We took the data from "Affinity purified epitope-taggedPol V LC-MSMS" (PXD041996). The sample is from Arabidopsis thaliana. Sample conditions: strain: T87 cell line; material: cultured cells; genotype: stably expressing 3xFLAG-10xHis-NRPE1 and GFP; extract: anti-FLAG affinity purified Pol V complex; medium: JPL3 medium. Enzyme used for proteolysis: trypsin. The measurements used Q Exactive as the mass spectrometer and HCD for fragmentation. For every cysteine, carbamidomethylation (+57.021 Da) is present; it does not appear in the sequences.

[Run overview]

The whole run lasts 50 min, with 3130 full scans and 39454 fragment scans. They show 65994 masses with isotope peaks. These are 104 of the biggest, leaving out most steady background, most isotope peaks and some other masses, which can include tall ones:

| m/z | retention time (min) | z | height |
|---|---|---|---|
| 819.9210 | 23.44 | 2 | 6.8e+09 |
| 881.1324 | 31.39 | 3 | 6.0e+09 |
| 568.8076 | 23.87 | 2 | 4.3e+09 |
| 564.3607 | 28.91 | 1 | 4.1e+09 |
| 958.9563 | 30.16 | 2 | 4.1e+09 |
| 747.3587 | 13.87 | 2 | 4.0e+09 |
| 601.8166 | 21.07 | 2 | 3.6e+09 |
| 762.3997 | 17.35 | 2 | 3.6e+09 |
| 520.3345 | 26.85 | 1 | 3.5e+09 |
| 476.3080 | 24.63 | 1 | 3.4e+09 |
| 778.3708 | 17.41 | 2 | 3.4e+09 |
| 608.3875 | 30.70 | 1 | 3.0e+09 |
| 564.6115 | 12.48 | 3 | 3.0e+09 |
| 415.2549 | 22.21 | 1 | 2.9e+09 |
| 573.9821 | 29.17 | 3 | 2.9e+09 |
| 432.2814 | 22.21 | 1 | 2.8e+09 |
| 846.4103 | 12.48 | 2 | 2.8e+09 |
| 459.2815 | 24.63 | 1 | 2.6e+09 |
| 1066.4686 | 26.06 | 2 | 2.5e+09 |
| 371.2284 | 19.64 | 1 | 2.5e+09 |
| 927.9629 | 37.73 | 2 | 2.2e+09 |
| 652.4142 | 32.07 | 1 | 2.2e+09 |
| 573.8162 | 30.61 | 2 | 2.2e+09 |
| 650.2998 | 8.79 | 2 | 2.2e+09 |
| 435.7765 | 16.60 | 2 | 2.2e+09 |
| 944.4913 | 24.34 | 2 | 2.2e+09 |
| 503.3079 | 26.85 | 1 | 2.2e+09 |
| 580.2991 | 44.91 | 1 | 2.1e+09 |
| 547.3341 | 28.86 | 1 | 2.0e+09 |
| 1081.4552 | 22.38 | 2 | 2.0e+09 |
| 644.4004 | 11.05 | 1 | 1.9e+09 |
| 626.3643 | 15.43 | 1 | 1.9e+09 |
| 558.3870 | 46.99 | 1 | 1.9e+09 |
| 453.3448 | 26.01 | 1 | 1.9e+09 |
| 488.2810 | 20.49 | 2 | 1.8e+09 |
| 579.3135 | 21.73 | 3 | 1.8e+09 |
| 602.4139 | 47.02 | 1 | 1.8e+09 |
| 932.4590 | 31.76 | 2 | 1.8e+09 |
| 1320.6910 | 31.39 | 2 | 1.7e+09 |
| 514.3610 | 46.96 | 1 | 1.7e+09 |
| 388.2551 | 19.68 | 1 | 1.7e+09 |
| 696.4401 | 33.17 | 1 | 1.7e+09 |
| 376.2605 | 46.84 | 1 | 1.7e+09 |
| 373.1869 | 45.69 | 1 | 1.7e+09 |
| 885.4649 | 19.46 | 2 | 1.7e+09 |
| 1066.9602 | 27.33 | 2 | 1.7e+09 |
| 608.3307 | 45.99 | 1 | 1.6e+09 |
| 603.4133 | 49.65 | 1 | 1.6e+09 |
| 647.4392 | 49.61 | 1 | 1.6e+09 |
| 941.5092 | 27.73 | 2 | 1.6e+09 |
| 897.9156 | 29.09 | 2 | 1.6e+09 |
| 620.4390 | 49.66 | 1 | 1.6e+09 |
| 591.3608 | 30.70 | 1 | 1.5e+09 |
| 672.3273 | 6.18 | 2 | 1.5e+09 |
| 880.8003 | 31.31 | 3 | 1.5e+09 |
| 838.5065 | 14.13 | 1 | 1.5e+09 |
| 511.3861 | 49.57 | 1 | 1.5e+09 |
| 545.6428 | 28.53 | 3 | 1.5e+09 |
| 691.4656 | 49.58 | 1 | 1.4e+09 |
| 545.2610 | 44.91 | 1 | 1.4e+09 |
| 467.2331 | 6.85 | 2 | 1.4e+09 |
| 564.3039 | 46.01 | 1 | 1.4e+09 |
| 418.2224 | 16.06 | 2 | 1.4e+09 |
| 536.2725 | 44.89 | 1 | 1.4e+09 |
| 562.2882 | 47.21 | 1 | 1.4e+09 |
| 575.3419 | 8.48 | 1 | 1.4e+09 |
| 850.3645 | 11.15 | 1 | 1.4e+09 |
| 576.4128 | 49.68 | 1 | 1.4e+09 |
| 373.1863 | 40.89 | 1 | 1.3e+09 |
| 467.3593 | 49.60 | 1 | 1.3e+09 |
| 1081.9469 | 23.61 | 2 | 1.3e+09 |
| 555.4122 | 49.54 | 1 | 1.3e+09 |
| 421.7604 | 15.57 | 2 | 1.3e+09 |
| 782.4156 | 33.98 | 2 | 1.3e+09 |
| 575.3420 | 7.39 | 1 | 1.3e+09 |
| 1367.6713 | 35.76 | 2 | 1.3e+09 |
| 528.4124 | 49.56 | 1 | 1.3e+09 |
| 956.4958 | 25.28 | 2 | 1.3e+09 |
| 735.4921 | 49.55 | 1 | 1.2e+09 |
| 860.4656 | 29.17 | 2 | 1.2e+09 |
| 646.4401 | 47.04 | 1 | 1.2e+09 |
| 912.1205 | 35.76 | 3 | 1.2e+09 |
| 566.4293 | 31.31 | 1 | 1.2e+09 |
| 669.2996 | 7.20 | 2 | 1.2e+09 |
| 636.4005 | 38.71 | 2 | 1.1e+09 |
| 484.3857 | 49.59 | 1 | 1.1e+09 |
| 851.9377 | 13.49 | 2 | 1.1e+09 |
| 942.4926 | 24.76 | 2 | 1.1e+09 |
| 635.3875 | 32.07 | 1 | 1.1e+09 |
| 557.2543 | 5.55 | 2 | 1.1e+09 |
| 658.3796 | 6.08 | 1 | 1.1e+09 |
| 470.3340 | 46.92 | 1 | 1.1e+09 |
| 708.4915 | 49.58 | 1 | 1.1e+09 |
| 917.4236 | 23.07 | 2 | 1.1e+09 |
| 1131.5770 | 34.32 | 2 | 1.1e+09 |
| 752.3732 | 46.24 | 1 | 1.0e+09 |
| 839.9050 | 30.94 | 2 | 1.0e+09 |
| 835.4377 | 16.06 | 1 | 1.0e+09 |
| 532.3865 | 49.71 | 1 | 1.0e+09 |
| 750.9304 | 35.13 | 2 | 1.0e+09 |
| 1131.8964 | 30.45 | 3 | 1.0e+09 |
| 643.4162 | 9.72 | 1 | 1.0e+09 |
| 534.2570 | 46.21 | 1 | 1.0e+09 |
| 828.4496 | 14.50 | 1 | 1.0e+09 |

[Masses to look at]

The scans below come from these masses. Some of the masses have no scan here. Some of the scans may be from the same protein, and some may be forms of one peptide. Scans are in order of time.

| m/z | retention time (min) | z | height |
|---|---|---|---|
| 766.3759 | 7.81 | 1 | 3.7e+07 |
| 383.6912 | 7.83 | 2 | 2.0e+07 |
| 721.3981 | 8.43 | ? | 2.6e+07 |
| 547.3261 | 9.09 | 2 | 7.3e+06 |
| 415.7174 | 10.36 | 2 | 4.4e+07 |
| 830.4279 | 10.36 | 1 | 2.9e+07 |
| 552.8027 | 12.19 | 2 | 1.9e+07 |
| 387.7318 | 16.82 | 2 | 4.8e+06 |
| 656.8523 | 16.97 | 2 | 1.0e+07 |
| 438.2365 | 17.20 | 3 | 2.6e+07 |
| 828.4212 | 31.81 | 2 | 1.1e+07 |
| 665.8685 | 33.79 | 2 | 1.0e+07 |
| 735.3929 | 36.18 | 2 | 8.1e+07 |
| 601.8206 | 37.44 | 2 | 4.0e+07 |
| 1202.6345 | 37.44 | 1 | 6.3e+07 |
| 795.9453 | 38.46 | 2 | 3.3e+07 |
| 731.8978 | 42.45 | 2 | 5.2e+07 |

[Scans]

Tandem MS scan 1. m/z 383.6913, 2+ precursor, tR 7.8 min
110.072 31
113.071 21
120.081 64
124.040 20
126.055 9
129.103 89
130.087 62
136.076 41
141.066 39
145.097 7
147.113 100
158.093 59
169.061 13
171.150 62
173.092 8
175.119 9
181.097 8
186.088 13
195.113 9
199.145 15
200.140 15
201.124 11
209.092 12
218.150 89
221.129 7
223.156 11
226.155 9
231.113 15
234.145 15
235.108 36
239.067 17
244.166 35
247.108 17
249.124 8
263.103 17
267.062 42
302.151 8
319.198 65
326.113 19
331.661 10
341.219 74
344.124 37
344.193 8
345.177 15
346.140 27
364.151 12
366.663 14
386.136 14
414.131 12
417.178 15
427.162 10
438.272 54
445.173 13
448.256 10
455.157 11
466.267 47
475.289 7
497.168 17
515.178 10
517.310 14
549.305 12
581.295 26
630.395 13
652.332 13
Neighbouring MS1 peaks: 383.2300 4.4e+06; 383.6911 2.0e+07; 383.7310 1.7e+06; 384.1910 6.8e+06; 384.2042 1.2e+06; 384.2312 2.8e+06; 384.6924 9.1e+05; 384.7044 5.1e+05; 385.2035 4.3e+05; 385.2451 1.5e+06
Leading candidate: NADFTAK
Match probability: 0.99
What each peak is:
mz,ion
120.081,Imm-F
129.103,y1-18
130.087,y1-17
147.113,y1
158.093,a2
169.061,b2-17
186.088,b2
200.140,y2-18
201.124,y2-17
218.150,y2
319.198,y3
346.140,int(DFT-18)
364.151,int(DFT)
448.256,y4-18
466.267,y4
581.295,y5
652.332,y6

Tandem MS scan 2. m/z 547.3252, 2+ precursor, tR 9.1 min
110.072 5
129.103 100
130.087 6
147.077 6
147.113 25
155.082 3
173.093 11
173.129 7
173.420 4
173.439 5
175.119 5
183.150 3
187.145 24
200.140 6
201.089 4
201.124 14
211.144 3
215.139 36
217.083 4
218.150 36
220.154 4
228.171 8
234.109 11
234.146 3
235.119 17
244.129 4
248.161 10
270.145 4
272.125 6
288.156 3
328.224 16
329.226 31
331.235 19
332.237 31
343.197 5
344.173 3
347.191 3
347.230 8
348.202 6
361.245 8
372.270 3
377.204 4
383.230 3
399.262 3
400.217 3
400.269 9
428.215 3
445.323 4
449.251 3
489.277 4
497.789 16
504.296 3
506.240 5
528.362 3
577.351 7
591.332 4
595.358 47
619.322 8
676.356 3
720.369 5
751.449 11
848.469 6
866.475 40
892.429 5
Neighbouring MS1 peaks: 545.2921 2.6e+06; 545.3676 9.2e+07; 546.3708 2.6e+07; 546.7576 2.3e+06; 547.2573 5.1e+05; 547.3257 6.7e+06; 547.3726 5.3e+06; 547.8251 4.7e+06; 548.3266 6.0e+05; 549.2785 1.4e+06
Leading candidate: VKDGVPHLTK
Match probability: 0.99
What each peak is:
mz,ion
110.072,Imm-H
129.103,y1-18
130.087,y1-17
147.113,y1
211.144,b2-17
228.171,b2
248.161,y2
272.125,int(DGV)
343.197,b3
348.202,int(PHL)
361.245,y3
400.217,b4
449.251,int(PHLT)
489.277,y9-17^2
497.789,y9^2
577.351,y5-18
595.358,y5
751.449,y7
848.469,y8-18
866.475,y8

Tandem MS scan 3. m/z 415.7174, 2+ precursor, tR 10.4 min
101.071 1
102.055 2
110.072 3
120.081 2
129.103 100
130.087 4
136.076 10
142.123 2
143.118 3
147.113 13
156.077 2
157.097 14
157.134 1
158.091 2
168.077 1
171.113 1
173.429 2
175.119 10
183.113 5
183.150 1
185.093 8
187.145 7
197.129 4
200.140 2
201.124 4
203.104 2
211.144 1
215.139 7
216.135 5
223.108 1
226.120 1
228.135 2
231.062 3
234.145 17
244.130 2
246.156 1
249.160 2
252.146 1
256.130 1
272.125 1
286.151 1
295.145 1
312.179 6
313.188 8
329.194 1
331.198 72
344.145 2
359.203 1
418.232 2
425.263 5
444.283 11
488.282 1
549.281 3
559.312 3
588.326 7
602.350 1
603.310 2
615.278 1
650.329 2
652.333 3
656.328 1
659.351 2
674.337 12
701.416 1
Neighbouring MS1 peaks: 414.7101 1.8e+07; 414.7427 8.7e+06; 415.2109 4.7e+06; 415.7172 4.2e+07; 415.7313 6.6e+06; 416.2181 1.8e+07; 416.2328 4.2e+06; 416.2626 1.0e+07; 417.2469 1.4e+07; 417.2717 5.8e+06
Leading candidate: GVDDIPSK
Match probability: 0.99
What each peak is:
mz,ion
129.103,a2
130.087,y1-17
147.113,y1
157.097,b2
183.150,int(IP-28)
185.093,int(PS)
211.144,int(IP)
216.135,y2-18
231.062,int(DD)
234.145,y2
244.130,a3
272.125,b3
313.188,y3-18
331.198,y3
344.145,int(DDI)
444.283,y4
559.312,y5
656.328,y6-18
674.337,y6

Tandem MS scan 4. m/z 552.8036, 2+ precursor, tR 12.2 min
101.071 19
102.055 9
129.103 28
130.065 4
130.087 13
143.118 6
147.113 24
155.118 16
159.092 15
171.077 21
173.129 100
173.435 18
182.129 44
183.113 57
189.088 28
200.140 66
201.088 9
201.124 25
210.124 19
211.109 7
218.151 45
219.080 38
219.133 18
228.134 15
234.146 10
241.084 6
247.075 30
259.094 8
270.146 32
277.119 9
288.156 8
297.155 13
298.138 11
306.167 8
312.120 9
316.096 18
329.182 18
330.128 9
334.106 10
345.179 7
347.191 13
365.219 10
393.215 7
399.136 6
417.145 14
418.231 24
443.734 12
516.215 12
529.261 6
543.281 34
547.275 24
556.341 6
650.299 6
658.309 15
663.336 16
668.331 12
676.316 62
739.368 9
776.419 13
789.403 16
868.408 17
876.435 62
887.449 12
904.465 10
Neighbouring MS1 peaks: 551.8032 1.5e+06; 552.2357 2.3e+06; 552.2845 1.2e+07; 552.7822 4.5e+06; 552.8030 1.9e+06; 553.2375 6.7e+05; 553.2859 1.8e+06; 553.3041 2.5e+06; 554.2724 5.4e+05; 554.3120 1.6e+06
Leading candidate: TVQLSNVESK
Match probability: 0.90
What each peak is:
mz,ion
101.071,Imm-Q
102.055,Imm-E
129.103,y1-18
130.087,y1-17
147.113,y1
173.129,a2
183.113,b2-18
201.124,b2
234.146,y2
329.182,b3
345.179,y3-18
443.734,y8-18^2
663.336,y6
776.419,y7
887.449,y8-17
904.465,y8

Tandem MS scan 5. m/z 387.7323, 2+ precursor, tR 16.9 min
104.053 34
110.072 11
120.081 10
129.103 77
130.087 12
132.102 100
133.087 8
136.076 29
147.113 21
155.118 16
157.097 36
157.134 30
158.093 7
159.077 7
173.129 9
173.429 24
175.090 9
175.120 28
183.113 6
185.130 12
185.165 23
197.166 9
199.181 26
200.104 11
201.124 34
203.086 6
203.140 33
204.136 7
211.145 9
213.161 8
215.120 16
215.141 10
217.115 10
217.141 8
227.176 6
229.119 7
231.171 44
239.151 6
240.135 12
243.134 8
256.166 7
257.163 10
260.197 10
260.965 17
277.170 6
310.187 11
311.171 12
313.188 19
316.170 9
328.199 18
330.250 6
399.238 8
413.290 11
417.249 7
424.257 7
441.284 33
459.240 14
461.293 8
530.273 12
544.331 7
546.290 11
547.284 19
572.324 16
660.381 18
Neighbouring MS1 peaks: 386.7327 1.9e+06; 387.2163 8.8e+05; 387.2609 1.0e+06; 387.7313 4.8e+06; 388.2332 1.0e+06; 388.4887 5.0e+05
Leading candidate: KQAIMAI
Match probability: 0.98
What each peak is:
mz,ion
104.053,Imm-M
132.102,y1
185.130,y2-18
203.140,y2
239.151,b2-18
240.135,b2-17
257.163,b2
310.187,b3-18
311.171,b3-17
313.188,int(QAI)
316.170,y3-18
328.199,b3
413.290,a4
424.257,b4-17
441.284,b4
544.331,a5
572.324,b5

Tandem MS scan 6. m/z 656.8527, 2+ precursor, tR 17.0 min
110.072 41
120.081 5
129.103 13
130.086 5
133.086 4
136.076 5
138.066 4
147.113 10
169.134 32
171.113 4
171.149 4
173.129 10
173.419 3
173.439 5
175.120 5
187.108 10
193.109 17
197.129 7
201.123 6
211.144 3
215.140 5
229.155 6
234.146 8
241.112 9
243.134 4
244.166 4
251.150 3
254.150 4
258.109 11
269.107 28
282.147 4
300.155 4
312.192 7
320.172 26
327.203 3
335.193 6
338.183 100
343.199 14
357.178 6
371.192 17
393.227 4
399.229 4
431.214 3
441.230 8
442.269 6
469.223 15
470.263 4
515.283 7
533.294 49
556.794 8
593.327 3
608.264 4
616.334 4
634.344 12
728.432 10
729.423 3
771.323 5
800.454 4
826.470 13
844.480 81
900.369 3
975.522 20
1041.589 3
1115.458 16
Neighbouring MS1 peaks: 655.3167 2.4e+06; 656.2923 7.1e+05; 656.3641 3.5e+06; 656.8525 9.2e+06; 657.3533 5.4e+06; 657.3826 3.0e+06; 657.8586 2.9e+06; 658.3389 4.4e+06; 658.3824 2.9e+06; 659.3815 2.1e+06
Leading candidate: SLHMPLTPTTSK
Match probability: 0.99
What each peak is:
mz,ion
110.072,Imm-H
129.103,y1-18
130.086,y1-17
147.113,y1
173.129,a2
197.129,int(LT-18)
201.123,b2
211.144,int(PL)
215.140,int(LT)
234.146,y2
241.112,int(HM-28)
251.150,int(LH)
269.107,int(HM)
282.147,int(TPT-18)
300.155,int(TPT)
312.192,int(PLT)
320.172,b3-18
335.193,y3
338.183,b3
441.230,a4
469.223,b4
515.283,y5-18
533.294,y5
556.794,y10^2
616.334,y6-18
634.344,y6
729.423,y7-18
826.470,y8-18
844.480,y8
975.522,y9

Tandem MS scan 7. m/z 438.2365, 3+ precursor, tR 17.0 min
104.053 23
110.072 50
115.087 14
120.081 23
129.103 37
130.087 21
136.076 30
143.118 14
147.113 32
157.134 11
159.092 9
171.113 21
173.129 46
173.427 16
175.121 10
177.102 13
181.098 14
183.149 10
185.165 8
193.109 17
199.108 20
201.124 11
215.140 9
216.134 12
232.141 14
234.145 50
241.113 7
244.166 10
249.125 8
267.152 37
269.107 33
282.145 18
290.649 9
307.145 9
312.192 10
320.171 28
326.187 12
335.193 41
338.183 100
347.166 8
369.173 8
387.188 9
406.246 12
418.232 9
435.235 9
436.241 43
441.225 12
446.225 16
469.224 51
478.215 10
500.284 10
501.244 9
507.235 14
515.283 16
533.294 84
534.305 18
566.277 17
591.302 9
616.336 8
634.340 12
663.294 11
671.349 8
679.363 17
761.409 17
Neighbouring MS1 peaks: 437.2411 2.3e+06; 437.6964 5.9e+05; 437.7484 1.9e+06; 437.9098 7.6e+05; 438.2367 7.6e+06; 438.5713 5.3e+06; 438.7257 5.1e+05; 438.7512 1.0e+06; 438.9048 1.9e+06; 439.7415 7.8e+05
The same neutral mass as scan 6, at another charge and at about the same time. Shared peaks include scan 6's b2, b3, b4, y1, y2, y3, y5 and y6.
Leading candidate: SLHMPLTPTTSK
Match probability: 0.99
What each peak is:
mz,ion
104.053,Imm-M
110.072,Imm-H
129.103,y1-18
130.087,y1-17
147.113,y1
159.092,y3-18^2
171.113,int(TP-28)
173.129,a2
181.098,int(TP-18)
199.108,int(TP)
201.124,b2
215.140,int(LT)
216.134,y2-18
234.145,y2
241.113,int(HM-28)
267.152,y5^2
269.107,int(HM)
312.192,int(PLT)
320.171,b3-18
335.193,y3
338.183,b3
387.188,int(PTTS)
418.232,y4-18
436.241,y4
469.224,b4
515.283,y5-18
533.294,y5
566.277,b5
616.336,y6-18
634.340,y6
679.363,b6

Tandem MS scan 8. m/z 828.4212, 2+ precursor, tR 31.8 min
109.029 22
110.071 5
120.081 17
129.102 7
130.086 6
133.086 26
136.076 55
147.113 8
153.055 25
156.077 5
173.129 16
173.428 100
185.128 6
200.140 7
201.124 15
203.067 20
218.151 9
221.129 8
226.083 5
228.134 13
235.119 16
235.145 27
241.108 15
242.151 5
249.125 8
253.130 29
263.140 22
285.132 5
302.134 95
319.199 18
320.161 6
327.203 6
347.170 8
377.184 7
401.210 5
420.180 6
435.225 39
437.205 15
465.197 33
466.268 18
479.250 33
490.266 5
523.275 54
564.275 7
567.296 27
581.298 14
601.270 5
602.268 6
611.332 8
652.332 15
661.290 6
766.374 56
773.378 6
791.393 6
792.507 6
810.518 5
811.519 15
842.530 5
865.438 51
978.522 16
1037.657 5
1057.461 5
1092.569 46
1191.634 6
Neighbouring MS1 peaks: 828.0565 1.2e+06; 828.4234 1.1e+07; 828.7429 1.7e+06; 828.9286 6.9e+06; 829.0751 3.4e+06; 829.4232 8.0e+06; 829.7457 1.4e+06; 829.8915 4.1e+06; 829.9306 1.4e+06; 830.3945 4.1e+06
Against scan 1, this peptide measures about 889.46 Da heavier. Shared peaks include scan 1's y1, y2, y3, y4, y5 and y6.
Leading candidate: SDVYVNLVNADFTAK
Match probability: 0.99
What each peak is:
mz,ion
120.081,Imm-F
129.102,y1-18
130.086,y1-17
136.076,Imm-Y
147.113,y1
200.140,y2-18
201.124,y2-17
203.067,b2
218.151,y2
221.129,int(FT-28)
228.134,int(NL)
235.145,int(VY-28)
249.125,int(FT)
263.140,int(VY)
302.134,b3
319.199,y3
320.161,int(FTA)
327.203,int(VNL)
377.184,int(YVN)
437.205,a4
465.197,b4
466.268,y4
490.266,int(YVNL)
564.275,b5
581.298,y5
652.332,y6
661.290,b6-17
766.374,y7
773.378,b7-18
791.393,b7
865.438,y8
978.522,y9
1092.569,y10
1191.634,y11

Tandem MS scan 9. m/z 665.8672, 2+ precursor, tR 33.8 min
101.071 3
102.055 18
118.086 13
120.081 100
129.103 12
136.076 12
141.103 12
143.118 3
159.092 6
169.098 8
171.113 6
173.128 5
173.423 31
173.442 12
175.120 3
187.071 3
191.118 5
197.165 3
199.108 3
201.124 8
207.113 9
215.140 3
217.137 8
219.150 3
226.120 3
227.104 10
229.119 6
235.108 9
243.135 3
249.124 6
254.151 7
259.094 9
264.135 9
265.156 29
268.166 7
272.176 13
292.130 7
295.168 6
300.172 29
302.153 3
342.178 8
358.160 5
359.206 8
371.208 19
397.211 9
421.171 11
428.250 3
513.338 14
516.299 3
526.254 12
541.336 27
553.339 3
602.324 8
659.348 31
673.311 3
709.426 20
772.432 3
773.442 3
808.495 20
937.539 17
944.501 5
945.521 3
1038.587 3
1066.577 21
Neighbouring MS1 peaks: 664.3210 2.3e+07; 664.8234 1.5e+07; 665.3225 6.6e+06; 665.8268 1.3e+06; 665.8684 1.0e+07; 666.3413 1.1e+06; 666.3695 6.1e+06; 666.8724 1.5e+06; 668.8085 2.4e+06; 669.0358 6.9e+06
Leading candidate: KIGEIPAVEEFV
Match probability: 0.99
What each peak is:
mz,ion
102.055,Imm-E
118.086,y1
120.081,Imm-F
265.156,y2
268.166,int(PAV)
358.160,int(VEE)
397.211,int(GEIP)
428.250,b4
513.338,a5
526.254,int(PAVEE)
541.336,b5
709.426,b7
808.495,b8
937.539,b9
1038.587,a10
1066.577,b10

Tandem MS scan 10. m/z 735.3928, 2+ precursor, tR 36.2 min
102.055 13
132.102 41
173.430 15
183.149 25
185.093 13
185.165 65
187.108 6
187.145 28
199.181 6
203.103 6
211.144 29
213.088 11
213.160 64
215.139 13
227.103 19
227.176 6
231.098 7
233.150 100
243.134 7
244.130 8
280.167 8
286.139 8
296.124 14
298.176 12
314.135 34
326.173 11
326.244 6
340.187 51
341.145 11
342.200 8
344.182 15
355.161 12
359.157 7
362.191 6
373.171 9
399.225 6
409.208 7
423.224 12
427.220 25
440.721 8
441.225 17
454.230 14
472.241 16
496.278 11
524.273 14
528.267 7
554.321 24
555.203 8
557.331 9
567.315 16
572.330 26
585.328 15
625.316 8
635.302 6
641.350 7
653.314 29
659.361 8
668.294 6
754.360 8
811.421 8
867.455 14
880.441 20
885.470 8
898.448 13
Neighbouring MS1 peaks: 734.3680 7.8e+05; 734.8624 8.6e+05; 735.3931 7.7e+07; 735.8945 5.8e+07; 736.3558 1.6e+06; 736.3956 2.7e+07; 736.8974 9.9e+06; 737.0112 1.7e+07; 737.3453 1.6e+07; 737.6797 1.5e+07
Leading candidate: VLLDGSPESPLETI
Match probability: 0.99
What each peak is:
mz,ion
102.055,Imm-E
132.102,y1
183.149,int(PL-28)
185.093,int(SP)
185.165,a2
199.181,int(LL-28)
203.103,int(ET-28)
211.144,int(PL)
213.088,int(ET-18)
213.160,b2
215.139,y2-18
227.103,int(PE)
227.176,int(LL)
231.098,int(ET)
233.150,y2
243.134,int(LE)
280.167,int(SPL-18)
286.139,int(LDG)
296.124,int(SPE-18)
298.176,int(SPL)
314.135,int(SPE)
326.244,b3
340.187,int(PLE)
342.200,int(LLD)
344.182,y3-18
362.191,y3
373.171,int(LDGS)
399.225,int(LLDG)
427.220,int(ESPL)
524.273,int(PESPL)
554.321,y5-18
557.331,a6
567.315,b6-18
572.330,y5
585.328,b6
641.350,y6-18
653.314,int(PESPLE)
659.361,y6
811.421,b8
867.455,y8-18
880.441,b9-18
898.448,b9

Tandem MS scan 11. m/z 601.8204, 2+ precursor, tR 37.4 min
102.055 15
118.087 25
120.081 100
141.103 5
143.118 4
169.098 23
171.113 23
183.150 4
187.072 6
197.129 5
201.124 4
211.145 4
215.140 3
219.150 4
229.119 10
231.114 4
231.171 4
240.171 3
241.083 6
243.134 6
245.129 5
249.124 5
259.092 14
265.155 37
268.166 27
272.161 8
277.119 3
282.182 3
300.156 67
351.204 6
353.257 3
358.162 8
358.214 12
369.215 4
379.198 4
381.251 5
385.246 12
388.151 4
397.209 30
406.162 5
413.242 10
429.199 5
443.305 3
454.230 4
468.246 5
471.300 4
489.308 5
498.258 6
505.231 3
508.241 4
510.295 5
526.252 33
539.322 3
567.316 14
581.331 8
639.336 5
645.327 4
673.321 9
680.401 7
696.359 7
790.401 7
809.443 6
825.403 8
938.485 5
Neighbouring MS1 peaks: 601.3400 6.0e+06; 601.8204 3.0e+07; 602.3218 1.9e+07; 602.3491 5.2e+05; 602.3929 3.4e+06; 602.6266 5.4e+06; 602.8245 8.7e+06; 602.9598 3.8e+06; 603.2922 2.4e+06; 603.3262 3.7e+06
Against scan 9, this peptide measures about 128.09 Da lighter. Shared peaks include scan 9's y1 and y2. Shifted by that mass: that scan's b4 to 300.156 (b3 here), b5 to 413.242 (b4 here), b7 to 581.331 (b6 here), b8 to 680.401 (b7 here), b9 to 809.443 (b8 here).
Leading candidate: IGEIPAVEEFV
Match probability: 0.99
What each peak is:
mz,ion
102.055,Imm-E
118.087,y1
120.081,Imm-F
141.103,int(PA-28)
143.118,a2
169.098,int(PA)
171.113,b2
183.150,int(IP-28)
187.072,int(GE)
201.124,int(VE-28)
211.145,int(IP)
215.140,int(EI-28)
229.119,int(VE)
241.083,int(EE-18)
243.134,int(EI)
249.124,int(EF-28)
259.092,int(EE)
265.155,y2
268.166,int(PAV)
272.161,a3
277.119,int(EF)
282.182,int(IPA)
300.156,b3
358.162,int(VEE)
381.251,int(IPAV)
385.246,a4
388.151,int(EEF-18)
397.209,int(GEIP)
406.162,int(EEF)
413.242,b4
429.199,int(AVEE)
505.231,y4-18
510.295,b5
526.252,int(PAVEE)
581.331,b6
673.321,int(PAVEEF)
680.401,b7
790.401,y7
809.443,b8
938.485,b9

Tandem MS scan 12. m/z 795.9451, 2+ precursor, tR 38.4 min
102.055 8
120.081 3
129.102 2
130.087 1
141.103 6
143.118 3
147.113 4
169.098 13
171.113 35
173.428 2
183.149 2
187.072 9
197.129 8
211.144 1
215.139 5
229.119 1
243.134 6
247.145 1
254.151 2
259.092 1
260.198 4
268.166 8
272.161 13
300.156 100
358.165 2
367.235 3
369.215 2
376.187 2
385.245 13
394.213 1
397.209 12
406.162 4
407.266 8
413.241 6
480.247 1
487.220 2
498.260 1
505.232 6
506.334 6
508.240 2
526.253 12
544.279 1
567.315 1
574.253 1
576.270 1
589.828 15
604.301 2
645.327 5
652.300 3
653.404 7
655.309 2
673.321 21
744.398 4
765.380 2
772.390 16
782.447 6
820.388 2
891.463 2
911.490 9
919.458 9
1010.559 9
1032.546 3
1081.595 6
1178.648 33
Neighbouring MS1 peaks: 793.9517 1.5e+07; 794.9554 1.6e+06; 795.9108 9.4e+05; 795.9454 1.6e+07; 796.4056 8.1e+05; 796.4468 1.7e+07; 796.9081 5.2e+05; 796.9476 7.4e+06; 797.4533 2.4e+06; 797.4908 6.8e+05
Compared with scan 11, the neutral mass is about 388.25 Da heavier. The peaks in common include that scan's b2, b3 and b4. Moved by the same mass: that scan's y1 to 506.334 (y4 here), y2 to 653.404 (y5 here), y7 to 1178.648 (y10 here).
Leading candidate: IGEIPAVEEFVFLK
Match probability: 0.99
What each peak is:
mz,ion
102.055,Imm-E
120.081,Imm-F
129.102,y1-18
130.087,y1-17
141.103,int(PA-28)
143.118,a2
147.113,y1
169.098,int(PA)
171.113,b2
183.149,int(IP-28)
187.072,int(GE)
211.144,int(IP)
215.139,int(EI-28)
229.119,int(VE)
243.134,int(EI)
247.145,int(FV)
259.092,int(EE)
260.198,y2
268.166,int(PAV)
272.161,a3
300.156,b3
358.165,int(VEE)
376.187,int(EFV)
385.245,a4
394.213,int(FVF)
397.209,int(GEIP)
406.162,int(EEF)
407.266,y3
413.241,b4
505.232,int(VEEF)
506.334,y4
526.253,int(PAVEE)
589.828,y10^2
653.404,y5
673.321,int(PAVEEF)
782.447,y6
911.490,y7
1010.559,y8
1081.595,y9
1178.648,y10

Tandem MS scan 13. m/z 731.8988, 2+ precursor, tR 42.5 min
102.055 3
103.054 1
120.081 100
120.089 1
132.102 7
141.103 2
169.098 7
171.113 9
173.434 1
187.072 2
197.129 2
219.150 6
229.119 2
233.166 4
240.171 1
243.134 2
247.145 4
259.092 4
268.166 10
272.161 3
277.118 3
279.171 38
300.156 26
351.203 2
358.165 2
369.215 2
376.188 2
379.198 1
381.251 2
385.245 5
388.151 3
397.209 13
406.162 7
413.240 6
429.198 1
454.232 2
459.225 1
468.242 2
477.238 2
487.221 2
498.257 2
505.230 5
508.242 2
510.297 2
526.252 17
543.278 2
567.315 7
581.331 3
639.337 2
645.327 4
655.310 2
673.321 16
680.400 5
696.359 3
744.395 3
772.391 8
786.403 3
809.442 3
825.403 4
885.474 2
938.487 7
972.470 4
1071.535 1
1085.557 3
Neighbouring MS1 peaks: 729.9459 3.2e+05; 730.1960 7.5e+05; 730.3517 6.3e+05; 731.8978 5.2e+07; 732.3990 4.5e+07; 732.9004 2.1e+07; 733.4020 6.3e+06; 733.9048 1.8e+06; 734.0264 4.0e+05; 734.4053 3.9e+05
Compared with scan 12, this peptide measures about 128.09 Da lighter. Recurring here: scan 12's b2, b3 and b4. Shifted by that mass: that scan's y2 to 132.102 (y1 here), y3 to 279.171 (y2 here).
Leading candidate: IGEIPAVEEFVFL
Match probability: 0.99
What each peak is:
mz,ion
102.055,Imm-E
120.081,Imm-F
132.102,y1
141.103,int(PA-28)
169.098,int(PA)
171.113,b2
187.072,int(GE)
219.150,int(FV-28)
229.119,int(VE)
243.134,int(EI)
247.145,int(FV)
259.092,int(EE)
268.166,int(PAV)
272.161,a3
277.118,int(EF)
279.171,y2
300.156,b3
376.188,int(EFV)
381.251,int(IPAV)
385.245,a4
388.151,int(EEF-18)
397.209,int(GEIP)
406.162,int(EEF)
413.240,b4
429.198,int(AVEE)
505.230,int(VEEF)
510.297,b5
526.252,int(PAVEE)
581.331,b6
673.321,int(PAVEEF)
680.400,b7
809.442,b8
938.487,b9
1085.557,b10

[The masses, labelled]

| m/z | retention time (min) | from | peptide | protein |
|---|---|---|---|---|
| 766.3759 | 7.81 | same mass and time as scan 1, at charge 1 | NADFTAK | PGDH1 |
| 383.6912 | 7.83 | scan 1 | NADFTAK | PGDH1 |
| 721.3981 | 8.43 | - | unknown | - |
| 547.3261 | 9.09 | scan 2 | VKDGVPHLTK | PGDH1 |
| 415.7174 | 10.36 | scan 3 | GVDDIPSK | PGDH1 |
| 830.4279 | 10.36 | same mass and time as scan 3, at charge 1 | GVDDIPSK | PGDH1 |
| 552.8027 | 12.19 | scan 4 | TVQLSNVESK | PGDH1 |
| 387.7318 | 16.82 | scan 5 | KQAIMAI | PGDH1 (or a close relative) |
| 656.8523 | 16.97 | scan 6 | SLHMPLTPTTSK | PGDH1 |
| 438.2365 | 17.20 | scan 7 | SLHMPLTPTTSK | PGDH1 |
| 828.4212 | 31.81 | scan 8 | SDVYVNLVNADFTAK | PGDH1 |
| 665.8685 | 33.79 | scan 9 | KIGEIPAVEEFV | PGDH1 |
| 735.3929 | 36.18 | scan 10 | VLLDGSPESPLETI | PGDH1 |
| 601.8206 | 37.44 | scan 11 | IGEIPAVEEFV | PGDH1 |
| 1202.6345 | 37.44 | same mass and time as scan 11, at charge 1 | IGEIPAVEEFV | PGDH1 |
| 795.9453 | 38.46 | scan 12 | IGEIPAVEEFVFLK | PGDH1 |
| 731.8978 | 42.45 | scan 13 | IGEIPAVEEFVFL | PGDH1 |

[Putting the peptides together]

- Scans 1, 2, 3, 4, 5, 6, 7, 8, 9, 10, 11, 12 and 13: 12 peptides of D-3-phosphoglycerate dehydrogenase 1, chloroplastic (PGDH1, O49485). These scans cover residues 259-270, 443-457, 468-491, 508-517, 569-583 and 588-602 of its 603 residues. 1 of the peptides could also come from a close relative.